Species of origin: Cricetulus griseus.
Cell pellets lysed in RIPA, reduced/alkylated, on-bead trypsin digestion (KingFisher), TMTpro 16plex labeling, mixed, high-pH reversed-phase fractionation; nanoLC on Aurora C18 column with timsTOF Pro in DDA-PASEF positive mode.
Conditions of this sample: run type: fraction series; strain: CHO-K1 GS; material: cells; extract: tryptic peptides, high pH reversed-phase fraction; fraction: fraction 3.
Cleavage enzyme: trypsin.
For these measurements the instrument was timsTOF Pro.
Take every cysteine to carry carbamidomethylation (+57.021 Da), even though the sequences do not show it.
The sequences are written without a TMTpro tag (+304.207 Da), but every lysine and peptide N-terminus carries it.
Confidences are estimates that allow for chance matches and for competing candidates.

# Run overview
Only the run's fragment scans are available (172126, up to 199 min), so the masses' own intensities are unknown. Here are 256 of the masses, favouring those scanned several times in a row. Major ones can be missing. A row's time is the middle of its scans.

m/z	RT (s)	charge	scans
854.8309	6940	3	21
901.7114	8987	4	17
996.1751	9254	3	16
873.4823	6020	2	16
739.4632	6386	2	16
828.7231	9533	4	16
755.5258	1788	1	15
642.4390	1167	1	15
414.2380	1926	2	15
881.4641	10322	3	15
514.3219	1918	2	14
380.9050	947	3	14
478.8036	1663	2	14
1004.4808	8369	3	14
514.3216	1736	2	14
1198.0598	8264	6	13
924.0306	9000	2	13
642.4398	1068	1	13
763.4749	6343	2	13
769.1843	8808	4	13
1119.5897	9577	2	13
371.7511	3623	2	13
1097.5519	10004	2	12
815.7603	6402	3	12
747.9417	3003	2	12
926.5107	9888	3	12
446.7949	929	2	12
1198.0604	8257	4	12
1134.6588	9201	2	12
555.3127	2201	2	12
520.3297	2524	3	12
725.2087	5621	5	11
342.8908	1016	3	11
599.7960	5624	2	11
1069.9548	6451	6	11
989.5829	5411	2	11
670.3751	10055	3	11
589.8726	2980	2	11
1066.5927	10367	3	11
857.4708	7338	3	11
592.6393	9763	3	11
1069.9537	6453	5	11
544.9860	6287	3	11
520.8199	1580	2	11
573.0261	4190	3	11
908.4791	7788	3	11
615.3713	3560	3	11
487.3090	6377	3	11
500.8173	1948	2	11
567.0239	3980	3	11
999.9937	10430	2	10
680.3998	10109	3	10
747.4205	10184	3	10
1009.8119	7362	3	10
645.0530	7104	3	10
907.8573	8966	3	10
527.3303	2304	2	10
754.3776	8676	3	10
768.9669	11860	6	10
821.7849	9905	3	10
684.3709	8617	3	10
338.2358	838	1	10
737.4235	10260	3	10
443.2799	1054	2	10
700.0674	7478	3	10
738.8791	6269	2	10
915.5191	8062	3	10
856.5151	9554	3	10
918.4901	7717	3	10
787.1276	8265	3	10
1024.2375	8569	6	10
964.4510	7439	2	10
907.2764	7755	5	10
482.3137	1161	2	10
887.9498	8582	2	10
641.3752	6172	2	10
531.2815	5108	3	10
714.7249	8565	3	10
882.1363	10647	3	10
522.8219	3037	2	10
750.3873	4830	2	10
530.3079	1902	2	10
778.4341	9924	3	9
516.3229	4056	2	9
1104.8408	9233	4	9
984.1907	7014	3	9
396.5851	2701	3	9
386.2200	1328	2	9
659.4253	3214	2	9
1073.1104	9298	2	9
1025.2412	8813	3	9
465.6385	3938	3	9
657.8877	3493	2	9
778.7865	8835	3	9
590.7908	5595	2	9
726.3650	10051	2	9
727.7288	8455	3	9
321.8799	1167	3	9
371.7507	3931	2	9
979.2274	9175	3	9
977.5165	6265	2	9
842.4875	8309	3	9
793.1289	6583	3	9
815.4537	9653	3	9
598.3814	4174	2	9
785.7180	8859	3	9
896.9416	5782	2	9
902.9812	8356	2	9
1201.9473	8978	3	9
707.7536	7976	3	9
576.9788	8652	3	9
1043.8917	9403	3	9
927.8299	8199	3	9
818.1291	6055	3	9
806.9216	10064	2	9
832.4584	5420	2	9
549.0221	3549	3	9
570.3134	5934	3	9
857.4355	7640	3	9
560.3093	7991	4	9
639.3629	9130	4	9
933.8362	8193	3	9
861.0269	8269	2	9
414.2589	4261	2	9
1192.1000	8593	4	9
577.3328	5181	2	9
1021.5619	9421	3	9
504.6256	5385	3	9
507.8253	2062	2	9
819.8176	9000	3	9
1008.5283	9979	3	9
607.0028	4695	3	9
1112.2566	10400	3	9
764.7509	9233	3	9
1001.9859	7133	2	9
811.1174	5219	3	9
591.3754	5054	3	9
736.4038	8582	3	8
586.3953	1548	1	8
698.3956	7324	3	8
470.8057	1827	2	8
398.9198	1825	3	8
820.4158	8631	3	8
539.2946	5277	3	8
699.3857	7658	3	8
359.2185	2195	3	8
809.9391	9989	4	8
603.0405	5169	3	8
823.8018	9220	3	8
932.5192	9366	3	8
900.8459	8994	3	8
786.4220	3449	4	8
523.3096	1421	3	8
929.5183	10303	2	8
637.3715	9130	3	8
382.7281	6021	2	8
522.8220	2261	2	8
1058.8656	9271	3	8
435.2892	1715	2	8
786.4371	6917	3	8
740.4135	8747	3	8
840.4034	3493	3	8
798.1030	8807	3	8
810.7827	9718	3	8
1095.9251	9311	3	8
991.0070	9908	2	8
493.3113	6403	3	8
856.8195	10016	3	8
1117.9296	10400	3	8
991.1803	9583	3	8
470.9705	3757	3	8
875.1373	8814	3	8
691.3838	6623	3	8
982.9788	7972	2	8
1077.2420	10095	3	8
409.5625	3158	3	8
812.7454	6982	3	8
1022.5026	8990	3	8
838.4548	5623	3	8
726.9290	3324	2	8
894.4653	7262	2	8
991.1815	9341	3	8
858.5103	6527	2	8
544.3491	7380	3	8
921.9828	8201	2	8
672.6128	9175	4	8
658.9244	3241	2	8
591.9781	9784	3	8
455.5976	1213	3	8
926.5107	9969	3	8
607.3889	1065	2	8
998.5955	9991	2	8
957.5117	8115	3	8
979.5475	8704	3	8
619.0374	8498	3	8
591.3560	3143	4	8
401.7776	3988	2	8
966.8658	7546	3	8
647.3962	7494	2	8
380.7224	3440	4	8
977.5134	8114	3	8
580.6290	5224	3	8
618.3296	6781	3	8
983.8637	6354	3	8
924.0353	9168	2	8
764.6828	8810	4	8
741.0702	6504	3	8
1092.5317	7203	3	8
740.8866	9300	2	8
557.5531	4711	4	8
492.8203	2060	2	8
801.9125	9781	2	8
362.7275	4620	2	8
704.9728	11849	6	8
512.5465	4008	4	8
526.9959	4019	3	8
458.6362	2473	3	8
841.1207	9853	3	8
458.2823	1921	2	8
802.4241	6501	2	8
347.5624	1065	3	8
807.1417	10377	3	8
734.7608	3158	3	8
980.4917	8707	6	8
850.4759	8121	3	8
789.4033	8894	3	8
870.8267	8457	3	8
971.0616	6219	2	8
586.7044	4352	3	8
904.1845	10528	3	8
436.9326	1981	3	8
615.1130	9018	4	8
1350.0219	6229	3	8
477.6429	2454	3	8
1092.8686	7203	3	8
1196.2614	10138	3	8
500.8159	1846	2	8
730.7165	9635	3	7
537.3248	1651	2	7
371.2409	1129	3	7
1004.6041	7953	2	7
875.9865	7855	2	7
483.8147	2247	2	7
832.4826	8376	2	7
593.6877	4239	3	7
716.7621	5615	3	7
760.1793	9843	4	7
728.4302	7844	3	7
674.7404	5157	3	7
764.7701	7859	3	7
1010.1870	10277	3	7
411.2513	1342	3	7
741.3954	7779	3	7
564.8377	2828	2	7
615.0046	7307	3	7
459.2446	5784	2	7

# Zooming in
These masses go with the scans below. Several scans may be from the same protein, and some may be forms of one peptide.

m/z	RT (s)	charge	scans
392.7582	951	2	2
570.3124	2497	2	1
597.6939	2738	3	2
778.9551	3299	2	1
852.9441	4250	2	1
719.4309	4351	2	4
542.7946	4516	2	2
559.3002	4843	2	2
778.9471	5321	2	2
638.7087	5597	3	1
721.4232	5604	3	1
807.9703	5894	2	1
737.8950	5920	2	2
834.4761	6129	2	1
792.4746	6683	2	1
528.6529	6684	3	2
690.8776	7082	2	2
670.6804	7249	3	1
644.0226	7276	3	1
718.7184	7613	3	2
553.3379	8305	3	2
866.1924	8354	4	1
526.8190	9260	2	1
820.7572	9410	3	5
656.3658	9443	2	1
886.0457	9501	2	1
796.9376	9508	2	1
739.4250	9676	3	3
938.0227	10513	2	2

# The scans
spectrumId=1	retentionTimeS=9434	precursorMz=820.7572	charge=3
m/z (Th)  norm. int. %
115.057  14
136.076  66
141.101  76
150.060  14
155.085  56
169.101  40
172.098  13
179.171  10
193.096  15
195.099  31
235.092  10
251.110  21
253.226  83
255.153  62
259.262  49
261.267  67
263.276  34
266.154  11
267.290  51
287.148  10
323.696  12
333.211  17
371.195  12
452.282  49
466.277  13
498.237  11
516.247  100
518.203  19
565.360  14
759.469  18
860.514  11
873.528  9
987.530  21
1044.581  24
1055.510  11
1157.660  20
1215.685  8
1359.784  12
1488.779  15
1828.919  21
Ion assignments:
136.076 → Y immonium
150.060 → y1
251.110 → y2
452.282 → b1
498.237 → y5-H2O
516.247 → y5
759.469 → b4
873.528 → b6
1044.581 → b9
1157.660 → b10
1488.779 → b13-H2O
1828.919 → b17-NH3
Best hit: FPPLGGGGGIGYEANPGVPPATM 90%

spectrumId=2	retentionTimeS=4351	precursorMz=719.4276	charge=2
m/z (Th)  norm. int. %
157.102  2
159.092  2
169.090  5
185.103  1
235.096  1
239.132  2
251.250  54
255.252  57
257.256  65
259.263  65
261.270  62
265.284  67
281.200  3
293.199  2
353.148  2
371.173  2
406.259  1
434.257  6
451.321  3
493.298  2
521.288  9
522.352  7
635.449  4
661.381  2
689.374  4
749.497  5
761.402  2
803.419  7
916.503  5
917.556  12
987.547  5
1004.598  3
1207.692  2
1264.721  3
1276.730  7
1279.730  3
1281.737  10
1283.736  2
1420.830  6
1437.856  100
Ion assignments:
406.259 → a1
434.257 → b1
451.321 → y1
493.298 → a2
521.288 → b2
522.352 → y2
635.449 → y3
661.381 → a4
689.374 → b4
749.497 → y4
803.419 → b5
916.503 → b6
917.556 → y6
987.547 → b7
1004.598 → y7
1437.856 → p
Best hit: ESPANLAK 90%

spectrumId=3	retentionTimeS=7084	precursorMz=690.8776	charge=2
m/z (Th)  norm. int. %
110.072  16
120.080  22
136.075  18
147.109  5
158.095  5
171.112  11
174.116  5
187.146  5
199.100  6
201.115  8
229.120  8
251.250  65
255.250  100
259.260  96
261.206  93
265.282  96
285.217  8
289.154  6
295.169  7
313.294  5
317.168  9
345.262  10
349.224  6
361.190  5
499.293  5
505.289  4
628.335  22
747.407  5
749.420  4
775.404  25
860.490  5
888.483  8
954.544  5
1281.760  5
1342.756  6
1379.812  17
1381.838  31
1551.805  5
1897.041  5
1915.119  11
Ion assignments:
110.072 → H immonium
120.080 → F immonium
136.075 → Y immonium
499.293 → b2
628.335 → b3
747.407 → a4
775.404 → b4
860.490 → a5
888.483 → b5
Best hit: GHEFIPTLY 70%

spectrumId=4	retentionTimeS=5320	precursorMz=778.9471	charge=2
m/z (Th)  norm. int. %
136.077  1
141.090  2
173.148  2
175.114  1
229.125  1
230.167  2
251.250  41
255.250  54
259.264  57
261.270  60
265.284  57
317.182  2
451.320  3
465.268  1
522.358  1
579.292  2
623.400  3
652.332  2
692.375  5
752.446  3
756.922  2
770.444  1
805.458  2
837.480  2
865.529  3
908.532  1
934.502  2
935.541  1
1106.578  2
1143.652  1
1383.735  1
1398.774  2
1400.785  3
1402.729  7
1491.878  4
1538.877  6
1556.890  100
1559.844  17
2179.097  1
Ion assignments:
451.320 → y1
522.358 → y2
579.292 → b2
623.400 → y3
692.375 → b3
752.446 → y4
770.444 → p-NH3++
805.458 → b4
865.529 → y5
934.502 → b5
1106.578 → b7
1556.890 → p
Best hit: NCLLETAK 90%

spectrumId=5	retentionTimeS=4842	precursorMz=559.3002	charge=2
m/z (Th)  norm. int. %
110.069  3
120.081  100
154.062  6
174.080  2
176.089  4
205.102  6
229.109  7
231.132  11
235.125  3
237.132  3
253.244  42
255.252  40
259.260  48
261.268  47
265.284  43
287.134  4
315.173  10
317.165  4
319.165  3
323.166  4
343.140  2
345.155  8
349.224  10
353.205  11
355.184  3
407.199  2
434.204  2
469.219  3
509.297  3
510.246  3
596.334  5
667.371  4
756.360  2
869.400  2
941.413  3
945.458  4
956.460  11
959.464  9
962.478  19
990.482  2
Ion assignments:
120.081 → F immonium
287.134 → y2-NH3
434.204 → y3-NH3
509.297 → b2
596.334 → b3
667.371 → b4
756.360 → y6
Best hit: GFSAFER 95%

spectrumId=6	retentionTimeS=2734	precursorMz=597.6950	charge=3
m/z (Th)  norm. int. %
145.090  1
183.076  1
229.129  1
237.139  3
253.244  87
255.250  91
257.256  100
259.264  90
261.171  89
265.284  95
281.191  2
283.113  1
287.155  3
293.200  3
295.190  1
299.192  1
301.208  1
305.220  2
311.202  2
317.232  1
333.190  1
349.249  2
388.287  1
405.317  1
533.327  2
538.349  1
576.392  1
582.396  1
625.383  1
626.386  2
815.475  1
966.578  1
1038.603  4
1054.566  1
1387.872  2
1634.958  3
Ion assignments:
261.171 → y2-NH3++
538.349 → y2
625.383 → y3
1054.566 → y7
Best hit: KTQAESSK 90%

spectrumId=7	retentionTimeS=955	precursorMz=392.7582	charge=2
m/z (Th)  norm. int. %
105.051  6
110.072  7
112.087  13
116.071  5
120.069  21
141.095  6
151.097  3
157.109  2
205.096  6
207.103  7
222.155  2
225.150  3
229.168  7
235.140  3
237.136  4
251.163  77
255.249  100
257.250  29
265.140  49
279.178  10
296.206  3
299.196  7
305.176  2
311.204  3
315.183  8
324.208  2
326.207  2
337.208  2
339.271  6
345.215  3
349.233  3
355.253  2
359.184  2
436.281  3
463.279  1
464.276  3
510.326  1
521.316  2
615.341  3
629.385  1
Ion assignments: no assignments
Best hit: unidentified

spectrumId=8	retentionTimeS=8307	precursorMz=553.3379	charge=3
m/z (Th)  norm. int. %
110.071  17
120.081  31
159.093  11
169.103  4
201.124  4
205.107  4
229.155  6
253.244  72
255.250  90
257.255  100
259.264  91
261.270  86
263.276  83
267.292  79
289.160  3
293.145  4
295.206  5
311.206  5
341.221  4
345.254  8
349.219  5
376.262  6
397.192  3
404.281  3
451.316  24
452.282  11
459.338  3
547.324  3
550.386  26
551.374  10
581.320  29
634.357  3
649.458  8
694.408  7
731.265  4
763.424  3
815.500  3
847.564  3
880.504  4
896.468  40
Ion assignments:
120.081 → F immonium
451.316 → y1
452.282 → b1
550.386 → y2
581.320 → b2
649.458 → y3
694.408 → b3
763.424 → b4-H2O
896.468 → b5
Best hit: FEISDIVVK 99%

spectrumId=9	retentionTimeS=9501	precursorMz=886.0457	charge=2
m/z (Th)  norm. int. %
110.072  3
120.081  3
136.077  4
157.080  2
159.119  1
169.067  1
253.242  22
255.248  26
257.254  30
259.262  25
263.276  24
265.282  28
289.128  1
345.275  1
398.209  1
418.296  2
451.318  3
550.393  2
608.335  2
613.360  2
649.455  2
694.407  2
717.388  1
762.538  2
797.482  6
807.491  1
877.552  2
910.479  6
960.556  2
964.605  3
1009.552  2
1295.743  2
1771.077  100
Relative to scan 8, this peptide measures about 113.08 Da heavier. Recurring here: scan 8's y1, y2 and y3. Moved by the same mass: scan 8's b2 to 694.407 (b3 here), b3 to 807.491 (b4 here), b5 to 1009.552 (b6 here).
Ion assignments:
120.081 → F immonium
418.296 → b1
451.318 → y1
550.393 → y2
649.455 → y3
694.407 → b3
762.538 → y4
807.491 → b4
964.605 → y6
1009.552 → b6
1771.077 → p
Best hit: LFEISDIVVK 90%

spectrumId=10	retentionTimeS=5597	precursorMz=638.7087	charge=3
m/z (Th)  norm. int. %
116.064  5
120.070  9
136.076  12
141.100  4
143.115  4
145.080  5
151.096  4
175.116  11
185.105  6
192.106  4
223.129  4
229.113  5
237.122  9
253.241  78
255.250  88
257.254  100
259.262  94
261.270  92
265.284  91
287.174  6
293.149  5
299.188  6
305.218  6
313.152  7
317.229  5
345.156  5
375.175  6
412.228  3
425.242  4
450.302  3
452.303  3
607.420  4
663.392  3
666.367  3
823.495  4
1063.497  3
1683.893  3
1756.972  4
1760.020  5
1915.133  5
Ion assignments:
175.116 → y1
607.420 → y2
663.392 → b4
823.495 → y4
Best hit: LASSSLLDTDKR 90%

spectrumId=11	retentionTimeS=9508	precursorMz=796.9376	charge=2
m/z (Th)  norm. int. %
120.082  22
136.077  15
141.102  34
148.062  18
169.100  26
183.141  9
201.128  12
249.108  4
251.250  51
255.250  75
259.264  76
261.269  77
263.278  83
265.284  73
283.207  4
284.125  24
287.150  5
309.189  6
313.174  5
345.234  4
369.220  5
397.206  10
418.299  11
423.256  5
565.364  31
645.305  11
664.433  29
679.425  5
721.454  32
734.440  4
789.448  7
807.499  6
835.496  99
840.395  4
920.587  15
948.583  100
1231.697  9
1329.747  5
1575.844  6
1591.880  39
Ion assignments:
120.082 → F immonium
148.062 → y1
249.108 → y2
284.125 → PAD internal
397.206 → LPAD internal
418.299 → b1
565.364 → b2
645.305 → y6
664.433 → b3
721.454 → b4
807.499 → a5
835.496 → b5
920.587 → a6
948.583 → b6
1231.697 → b9
Best hit: LFVGNLPADITE 90%

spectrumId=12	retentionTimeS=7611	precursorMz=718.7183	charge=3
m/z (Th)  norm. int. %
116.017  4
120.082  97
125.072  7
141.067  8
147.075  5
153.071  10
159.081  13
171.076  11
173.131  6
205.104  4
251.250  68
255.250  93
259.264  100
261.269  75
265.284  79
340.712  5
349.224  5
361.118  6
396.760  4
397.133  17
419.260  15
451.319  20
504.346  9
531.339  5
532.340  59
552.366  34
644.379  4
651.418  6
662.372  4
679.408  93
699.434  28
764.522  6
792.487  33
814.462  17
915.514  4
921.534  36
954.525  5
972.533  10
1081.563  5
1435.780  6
Ion assignments:
120.082 → F immonium
419.260 → b1
451.319 → y1
504.346 → a2
532.340 → b2
552.366 → y2
651.418 → a3
679.408 → b3
699.434 → y3
792.487 → b4
814.462 → y4
915.514 → y5
921.534 → b5
954.525 → y6-H2O
972.533 → y6
1081.563 → b6
Best hit: NIFIECTGTDFTK 99%

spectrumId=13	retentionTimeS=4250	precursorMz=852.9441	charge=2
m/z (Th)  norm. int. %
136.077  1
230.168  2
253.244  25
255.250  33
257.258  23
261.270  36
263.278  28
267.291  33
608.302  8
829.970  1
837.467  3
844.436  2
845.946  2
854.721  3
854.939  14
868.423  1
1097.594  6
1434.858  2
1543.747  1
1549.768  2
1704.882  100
Ion assignments:
136.077 → Y immonium
608.302 → b3
837.467 → y6
844.436 → p-NH3++
868.423 → b5
1097.594 → y8
1704.882 → p
Best hit: MGDPYGSGGQK 60%

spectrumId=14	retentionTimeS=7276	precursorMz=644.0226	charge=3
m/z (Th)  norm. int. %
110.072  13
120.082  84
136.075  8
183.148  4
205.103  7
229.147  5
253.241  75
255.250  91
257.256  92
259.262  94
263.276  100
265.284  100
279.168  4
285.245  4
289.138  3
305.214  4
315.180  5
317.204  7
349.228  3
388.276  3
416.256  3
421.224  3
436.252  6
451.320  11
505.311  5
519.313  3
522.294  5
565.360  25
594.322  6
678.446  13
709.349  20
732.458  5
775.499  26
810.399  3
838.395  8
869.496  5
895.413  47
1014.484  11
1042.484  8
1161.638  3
Ion assignments:
120.082 → F immonium
305.214 → intact tag
436.252 → b1
451.320 → y1
565.360 → y2
594.322 → b3
678.446 → y3
709.349 → b4
775.499 → y4
810.399 → a5
838.395 → b5
895.413 → b6
1014.484 → a7
1042.484 → b7
Best hit: MSADEGFIPINK 99%

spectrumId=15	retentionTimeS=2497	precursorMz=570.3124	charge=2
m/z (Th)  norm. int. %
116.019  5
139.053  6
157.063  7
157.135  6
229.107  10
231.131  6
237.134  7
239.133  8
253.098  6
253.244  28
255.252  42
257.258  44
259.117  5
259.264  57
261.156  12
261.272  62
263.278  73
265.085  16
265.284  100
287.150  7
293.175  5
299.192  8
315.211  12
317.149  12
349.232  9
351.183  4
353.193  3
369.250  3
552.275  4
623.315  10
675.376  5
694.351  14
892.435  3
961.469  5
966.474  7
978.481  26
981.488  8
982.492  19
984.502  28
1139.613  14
Ion assignments:
552.275 → b2
623.315 → b3
675.376 → y7
694.351 → b4
1139.613 → p
Best hit: CSAALASR 90%

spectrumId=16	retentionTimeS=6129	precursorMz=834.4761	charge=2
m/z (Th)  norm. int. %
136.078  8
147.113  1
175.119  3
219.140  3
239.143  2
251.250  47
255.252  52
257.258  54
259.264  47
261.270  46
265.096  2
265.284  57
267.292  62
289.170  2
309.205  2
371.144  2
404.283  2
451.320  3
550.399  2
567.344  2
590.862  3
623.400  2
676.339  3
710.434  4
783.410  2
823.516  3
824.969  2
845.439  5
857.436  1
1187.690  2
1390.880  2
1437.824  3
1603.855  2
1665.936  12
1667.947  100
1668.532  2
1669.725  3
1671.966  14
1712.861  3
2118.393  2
Ion assignments:
136.078 → Y immonium
404.283 → b1
451.320 → y1
567.344 → b2
623.400 → y3
710.434 → y4
823.516 → y5
845.439 → b4
1667.947 → p
Best hit: VYYDISTAK 90%

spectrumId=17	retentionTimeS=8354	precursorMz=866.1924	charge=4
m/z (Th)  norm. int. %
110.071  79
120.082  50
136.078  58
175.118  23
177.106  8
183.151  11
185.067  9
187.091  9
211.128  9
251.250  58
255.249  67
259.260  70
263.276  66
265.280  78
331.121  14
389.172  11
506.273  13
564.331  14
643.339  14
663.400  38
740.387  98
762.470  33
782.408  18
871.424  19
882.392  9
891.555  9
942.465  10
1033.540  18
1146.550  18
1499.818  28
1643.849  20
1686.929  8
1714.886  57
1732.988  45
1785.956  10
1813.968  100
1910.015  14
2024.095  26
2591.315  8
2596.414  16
Ion assignments:
110.071 → H immonium
120.082 → F immonium
136.078 → Y immonium
175.118 → y1
506.273 → y4
564.331 → b3
643.339 → y5
663.400 → b4
740.387 → y6
762.470 → b5
871.424 → y7
942.465 → y8
1146.550 → y10
1643.849 → b14
1714.886 → b15
1785.956 → a16
1813.968 → b16
2024.095 → b18
2591.315 → b23
Best hit: TTGVVLDSGDGVTHAVPIYEGFAMPHSIMR 90%

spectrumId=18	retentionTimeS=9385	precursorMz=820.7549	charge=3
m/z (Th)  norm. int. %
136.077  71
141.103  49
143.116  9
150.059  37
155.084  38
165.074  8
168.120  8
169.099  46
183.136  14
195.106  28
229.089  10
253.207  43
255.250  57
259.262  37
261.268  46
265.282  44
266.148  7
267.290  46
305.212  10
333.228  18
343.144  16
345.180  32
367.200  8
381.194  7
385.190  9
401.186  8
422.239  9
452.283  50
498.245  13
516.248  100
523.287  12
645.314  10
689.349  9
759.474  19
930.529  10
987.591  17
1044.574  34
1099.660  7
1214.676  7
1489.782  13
The same precursor as scan 1. Recurring here: that scan's b1, b4, b9, y1 and y5.
Ion assignments:
136.077 → Y immonium
150.059 → y1
266.148 → PPA internal
305.212 → intact tag
367.200 → PPAT internal
401.186 → y4-H2O
422.239 → PPLGG internal
452.283 → b1
498.245 → y5-H2O
516.248 → y5
759.474 → b4
930.529 → b7
1044.574 → b9
1214.676 → b11
Best hit: FPPLGGGGGIGYEANPGVPPATM 90%

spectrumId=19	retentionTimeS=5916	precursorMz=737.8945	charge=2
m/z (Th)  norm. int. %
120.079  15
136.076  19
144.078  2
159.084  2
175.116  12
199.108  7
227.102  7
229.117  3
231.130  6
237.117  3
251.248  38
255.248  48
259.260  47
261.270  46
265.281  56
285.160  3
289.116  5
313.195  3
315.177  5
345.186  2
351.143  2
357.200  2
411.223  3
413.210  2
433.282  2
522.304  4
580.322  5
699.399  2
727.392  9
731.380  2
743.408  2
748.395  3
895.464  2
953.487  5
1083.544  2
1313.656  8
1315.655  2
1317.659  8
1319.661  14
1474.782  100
Ion assignments:
120.079 → F immonium
136.076 → Y immonium
175.116 → y1
522.304 → y4
580.322 → b3
699.399 → a4
727.392 → b4
748.395 → y6
895.464 → y7
953.487 → b6
1083.544 → y9
1474.782 → p
Best hit: SSTFPELAYR 99%

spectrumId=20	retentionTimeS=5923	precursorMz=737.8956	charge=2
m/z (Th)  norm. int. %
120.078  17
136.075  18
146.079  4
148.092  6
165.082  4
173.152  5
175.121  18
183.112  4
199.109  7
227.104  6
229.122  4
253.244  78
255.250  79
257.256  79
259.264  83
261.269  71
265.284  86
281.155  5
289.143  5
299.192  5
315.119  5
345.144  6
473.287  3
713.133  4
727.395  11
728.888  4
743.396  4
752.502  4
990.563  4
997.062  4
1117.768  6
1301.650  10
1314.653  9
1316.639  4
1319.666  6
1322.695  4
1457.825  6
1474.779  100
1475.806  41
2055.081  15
Ion assignments:
120.078 → F immonium
136.075 → Y immonium
175.121 → y1
727.395 → b4
728.888 → p-H2O++
1474.779 → p
Best hit: SSTFPELAYR 60%

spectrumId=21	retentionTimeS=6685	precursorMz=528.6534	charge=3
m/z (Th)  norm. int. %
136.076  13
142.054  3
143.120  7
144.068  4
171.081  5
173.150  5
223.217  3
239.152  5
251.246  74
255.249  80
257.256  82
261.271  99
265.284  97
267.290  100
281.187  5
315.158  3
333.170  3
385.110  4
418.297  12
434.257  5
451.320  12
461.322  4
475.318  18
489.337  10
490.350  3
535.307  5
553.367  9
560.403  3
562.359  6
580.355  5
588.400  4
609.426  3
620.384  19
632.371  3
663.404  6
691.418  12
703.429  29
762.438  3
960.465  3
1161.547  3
Ion assignments:
418.297 → b1
451.320 → y1
475.318 → b2
560.403 → a3
588.400 → b3
663.404 → y3-H2O
703.429 → b4
Best hit: LGLDISETK 90%

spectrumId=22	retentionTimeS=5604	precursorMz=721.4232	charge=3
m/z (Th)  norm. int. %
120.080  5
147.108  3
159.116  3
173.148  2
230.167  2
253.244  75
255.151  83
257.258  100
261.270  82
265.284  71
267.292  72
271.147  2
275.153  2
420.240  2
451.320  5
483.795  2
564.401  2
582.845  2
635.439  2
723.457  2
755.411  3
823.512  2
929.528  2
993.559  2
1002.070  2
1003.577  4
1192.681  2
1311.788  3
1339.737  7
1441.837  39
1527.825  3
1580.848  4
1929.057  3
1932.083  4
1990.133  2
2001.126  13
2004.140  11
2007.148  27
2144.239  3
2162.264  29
Ion assignments:
120.080 → F immonium
420.240 → b1
451.320 → y1
483.795 → b4++
564.401 → y2
635.439 → y3
755.411 → b9-H2O++
823.512 → y5
1192.681 → b6
1339.737 → b7
1527.825 → b9
1580.848 → b10-H2O
2162.264 → p
Best hit: DKGGPEFTSALK 90%

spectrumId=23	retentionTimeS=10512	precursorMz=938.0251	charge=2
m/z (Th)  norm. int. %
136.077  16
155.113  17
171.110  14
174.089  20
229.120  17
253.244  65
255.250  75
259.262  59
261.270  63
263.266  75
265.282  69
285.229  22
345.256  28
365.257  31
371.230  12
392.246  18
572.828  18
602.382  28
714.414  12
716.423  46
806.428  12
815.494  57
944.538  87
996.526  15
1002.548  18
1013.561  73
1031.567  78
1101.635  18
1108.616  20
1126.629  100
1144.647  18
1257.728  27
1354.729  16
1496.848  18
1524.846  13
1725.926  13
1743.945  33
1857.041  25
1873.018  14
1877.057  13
Ion assignments:
229.120 → VE internal
392.246 → b1
602.382 → b3
716.423 → b4
815.494 → b5
944.538 → b6
1013.561 → b7-H2O
1031.567 → b7
1126.629 → b8-H2O
1144.647 → b8
1257.728 → b9
1524.846 → b12-H2O
1725.926 → b14-H2O
1743.945 → b14
Best hit: SPINVESLLDGLNSL 99%

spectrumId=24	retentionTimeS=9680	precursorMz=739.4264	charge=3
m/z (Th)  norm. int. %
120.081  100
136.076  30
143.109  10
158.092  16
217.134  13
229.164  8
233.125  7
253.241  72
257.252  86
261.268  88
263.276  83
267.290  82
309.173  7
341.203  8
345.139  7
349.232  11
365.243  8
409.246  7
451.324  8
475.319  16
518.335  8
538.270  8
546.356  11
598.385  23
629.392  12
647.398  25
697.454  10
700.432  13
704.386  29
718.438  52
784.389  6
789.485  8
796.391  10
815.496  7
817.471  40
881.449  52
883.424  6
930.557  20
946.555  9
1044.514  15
Ion assignments:
120.081 → F immonium
349.232 → y3++
451.324 → y1
475.319 → b2
598.385 → y2
697.454 → y3
704.386 → b4
817.471 → b5
930.557 → b6
Best hit: LGNDLLFAAGDQVFK 99%
Probable co-eluting peptide: AVATAVEQVYPFVFESR (3+, m/z 739.73): b3 546.356, b5 718.438, y7 881.449, b7 946.555, y8 1044.514

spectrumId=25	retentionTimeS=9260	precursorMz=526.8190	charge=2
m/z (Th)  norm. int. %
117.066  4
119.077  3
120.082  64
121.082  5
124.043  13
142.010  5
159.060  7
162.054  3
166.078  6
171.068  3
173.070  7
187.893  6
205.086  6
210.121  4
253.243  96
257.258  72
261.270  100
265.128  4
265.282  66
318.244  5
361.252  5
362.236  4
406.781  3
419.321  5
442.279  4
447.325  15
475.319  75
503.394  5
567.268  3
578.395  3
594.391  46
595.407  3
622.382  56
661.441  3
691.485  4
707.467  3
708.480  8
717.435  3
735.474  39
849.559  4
Ion assignments: no assignments
Best hit: unknown

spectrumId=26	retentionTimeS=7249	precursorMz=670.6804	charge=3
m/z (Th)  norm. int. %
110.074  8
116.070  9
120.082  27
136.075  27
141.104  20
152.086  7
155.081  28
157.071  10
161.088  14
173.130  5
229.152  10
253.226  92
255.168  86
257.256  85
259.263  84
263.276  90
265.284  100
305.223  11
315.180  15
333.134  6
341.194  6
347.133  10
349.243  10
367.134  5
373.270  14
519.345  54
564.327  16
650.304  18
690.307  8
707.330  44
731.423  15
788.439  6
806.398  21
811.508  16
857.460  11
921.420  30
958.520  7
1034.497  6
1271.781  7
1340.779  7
Ion assignments:
120.082 → F immonium
519.345 → b2
650.304 → y5
690.307 → y6-NH3
707.330 → y6
731.423 → b4
788.439 → b5
806.398 → y7
857.460 → b6-H2O
921.420 → y8
958.520 → b7-H2O
1034.497 → y9
Best hit: TLPDGSTIDVGPACFR 99%

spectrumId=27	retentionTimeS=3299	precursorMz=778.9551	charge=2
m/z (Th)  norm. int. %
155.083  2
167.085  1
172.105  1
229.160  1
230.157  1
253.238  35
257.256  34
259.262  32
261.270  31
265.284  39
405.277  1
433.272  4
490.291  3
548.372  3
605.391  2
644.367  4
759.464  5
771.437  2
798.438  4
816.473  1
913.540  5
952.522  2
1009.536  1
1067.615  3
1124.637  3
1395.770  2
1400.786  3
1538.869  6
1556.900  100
Ion assignments:
405.277 → a1
433.272 → b1
490.291 → b2
548.372 → y2
605.391 → y3
644.367 → b4
759.464 → y5
798.438 → b6
913.540 → y7
952.522 → b8
1009.536 → b9
1067.615 → y9
1124.637 → y10
1556.900 → p
Best hit: QGPGPGPGGPK 90%

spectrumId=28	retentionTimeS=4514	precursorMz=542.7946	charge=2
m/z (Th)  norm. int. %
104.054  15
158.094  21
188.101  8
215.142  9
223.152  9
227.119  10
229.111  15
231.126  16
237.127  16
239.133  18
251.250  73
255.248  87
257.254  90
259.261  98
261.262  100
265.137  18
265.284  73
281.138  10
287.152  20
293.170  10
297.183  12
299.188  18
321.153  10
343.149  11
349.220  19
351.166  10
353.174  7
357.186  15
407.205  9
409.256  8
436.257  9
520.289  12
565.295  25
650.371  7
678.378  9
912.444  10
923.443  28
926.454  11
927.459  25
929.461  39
Ion assignments: no assignments
Best hit: no confident match

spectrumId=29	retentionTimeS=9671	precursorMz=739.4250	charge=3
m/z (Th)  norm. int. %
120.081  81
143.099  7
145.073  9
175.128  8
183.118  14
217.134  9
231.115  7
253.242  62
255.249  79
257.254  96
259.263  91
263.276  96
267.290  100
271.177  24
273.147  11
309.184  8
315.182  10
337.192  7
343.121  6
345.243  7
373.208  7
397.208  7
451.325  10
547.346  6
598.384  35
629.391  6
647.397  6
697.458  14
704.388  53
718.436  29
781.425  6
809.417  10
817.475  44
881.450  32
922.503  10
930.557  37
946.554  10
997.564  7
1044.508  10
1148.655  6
The same precursor as scan 24 and at about the same time. Recurring here: scan 24's b4, b5, b6, y1, y2 and y3.
Ion assignments:
120.081 → F immonium
451.325 → y1
598.384 → y2
697.458 → y3
704.388 → b4
817.475 → b5
930.557 → b6
997.564 → y6
1148.655 → b8
Best hit: LGNDLLFAAGDQVFK 99%

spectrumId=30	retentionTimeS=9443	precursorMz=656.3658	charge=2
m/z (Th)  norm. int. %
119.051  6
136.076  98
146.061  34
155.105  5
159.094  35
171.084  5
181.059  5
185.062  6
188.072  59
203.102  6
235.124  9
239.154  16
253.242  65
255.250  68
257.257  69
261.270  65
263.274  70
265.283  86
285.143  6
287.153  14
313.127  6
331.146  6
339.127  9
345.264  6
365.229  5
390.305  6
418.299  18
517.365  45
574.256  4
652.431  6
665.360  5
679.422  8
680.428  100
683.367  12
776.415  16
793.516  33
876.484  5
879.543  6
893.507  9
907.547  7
Ion assignments:
136.076 → Y immonium
159.094 → W immonium
390.305 → a1
418.299 → b1
517.365 → b2
652.431 → a3
680.428 → b3
793.516 → b4
907.547 → b5
Best hit: LVYLNEAW 95%

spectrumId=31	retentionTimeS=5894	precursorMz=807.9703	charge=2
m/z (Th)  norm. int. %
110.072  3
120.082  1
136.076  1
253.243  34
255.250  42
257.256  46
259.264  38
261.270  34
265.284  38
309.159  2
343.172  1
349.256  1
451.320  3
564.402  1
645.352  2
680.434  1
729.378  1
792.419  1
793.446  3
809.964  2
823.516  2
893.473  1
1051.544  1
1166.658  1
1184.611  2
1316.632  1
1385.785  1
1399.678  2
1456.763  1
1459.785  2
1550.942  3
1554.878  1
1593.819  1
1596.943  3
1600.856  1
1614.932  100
Compared with scan 22, this peptide measures about 547.32 Da lighter. Shared peaks include that scan's y1, y2 and y5. Shifted by that mass: scan 22's b6 to 645.352 (b4 here), b7 to 792.419 (b5 here).
Ion assignments:
120.082 → F immonium
451.320 → y1
564.402 → y2
645.352 → b4
792.419 → b5
823.516 → y5
893.473 → b6
1051.544 → b8
1614.932 → p
Best hit: GGPEFTSALK 90%

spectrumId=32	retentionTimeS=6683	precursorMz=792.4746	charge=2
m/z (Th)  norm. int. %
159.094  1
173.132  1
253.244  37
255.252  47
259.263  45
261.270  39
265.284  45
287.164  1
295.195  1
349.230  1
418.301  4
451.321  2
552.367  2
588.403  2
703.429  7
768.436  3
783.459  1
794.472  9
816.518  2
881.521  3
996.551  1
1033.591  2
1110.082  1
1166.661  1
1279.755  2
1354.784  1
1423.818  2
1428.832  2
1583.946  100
The same neutral mass as scan 21, at another charge and at about the same time. The peaks in common include that scan's b1, b3, b4 and y1.
Ion assignments:
418.301 → b1
451.321 → y1
552.367 → y2
588.403 → b3
703.429 → b4
768.436 → y4
783.459 → p-H2O++
816.518 → b5
881.521 → y5
996.551 → y6
1166.661 → y8
1583.946 → p
Best hit: LGLDISETK 90%

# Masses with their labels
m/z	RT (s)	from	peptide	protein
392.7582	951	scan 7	unassigned	-
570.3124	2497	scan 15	CSAALASR	Vkorc1l1
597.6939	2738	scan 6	KTQAESSK	Rock2
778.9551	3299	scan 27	QGPGPGPGGPK	Sfpq
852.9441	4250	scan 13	MGDPYGSGGQK (uncertain)	Sfpq, if the peptide is right
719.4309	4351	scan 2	ESPANLAK	Farsb
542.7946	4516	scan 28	unassigned	-
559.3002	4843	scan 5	GFSAFER	Aatf
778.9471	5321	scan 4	NCLLETAK	Rock2
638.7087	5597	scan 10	LASSSLLDTDKR	Aatf
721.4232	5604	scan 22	DKGGPEFTSALK	Aatf
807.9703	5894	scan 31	GGPEFTSALK	Aatf
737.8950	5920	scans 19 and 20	SSTFPELAYR	Farsb
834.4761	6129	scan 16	VYYDISTAK	Rock2
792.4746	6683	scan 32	LGLDISETK	Farsb
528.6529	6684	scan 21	LGLDISETK	Farsb
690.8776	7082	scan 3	GHEFIPTLY (uncertain)	Rock2, if the peptide is right
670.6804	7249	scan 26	TLPDGSTIDVGPACFR	a variant or close relative of Actr1a
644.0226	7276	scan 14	MSADEGFIPINK	Hgsnat
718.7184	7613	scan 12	NIFIECTGTDFTK	Farsb
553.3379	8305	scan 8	FEISDIVVK	Farsb
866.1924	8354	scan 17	TTGVVLDSGDGVTHAVPIYEGFAMPHSIMR	Actr1a
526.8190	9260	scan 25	unassigned	-
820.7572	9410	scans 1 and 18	FPPLGGGGGIGYEANPGVPPATM	Sfpq
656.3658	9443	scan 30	LVYLNEAW	Vkorc1l1
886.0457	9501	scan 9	LFEISDIVVK	Farsb
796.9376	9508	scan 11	LFVGNLPADITE	Sfpq
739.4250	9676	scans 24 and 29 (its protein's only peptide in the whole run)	LGNDLLFAAGDQVFK	Mst1r (rests on one peptide)
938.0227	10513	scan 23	SPINVESLLDGLNSL	Rock2

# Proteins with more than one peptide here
- Scans 1, 11, 18 and 27: 3 peptides of Splicing factor proline/glutamine rich (polypyrimidine tract binding protein associated) (Sfpq, A0A8C2LX33). These scans cover residues 194-204, 295-306 and 627-649 of its 703 residues. Scan 13 may belong here too.
- Scans 2, 8, 9, 12, 19, 21 and 32: 6 peptides of Phenylalanine--tRNA ligase beta subunit (Farsb, G3IBQ9). These scans cover residues 250-262, 296-305, 322-329, 427-435 and 474-483 of its 589 residues. Scan 20 may belong here too.
- Scans 4, 6, 16 and 23: 4 peptides of Rho-associated protein kinase (Rock2, A0A8C2MBP2). These scans cover residues 39-53, 583-590, 606-613 and 1317-1325 of its 1388 residues. Scan 3 may belong here too.
- Scans 5, 10, 22 and 31: 4 peptides of Apoptosis antagonizing transcription factor (Aatf, A0A8C2LHT3). These scans cover residues 58-69, 273-284 and 391-397 of its 567 residues.
- Scans 15 and 30: 2 peptides of vitamin-K-epoxide reductase (warfarin-sensitive) (Vkorc1l1, A0A9J7JH08). These scans cover residues 58-65 and 160-167 of its 176 residues.
- Scans 17 and 26: 2 peptides of ARP1 actin-related protein 1A, centractin alpha (Actr1a, G3HXW9) or of its close relatives.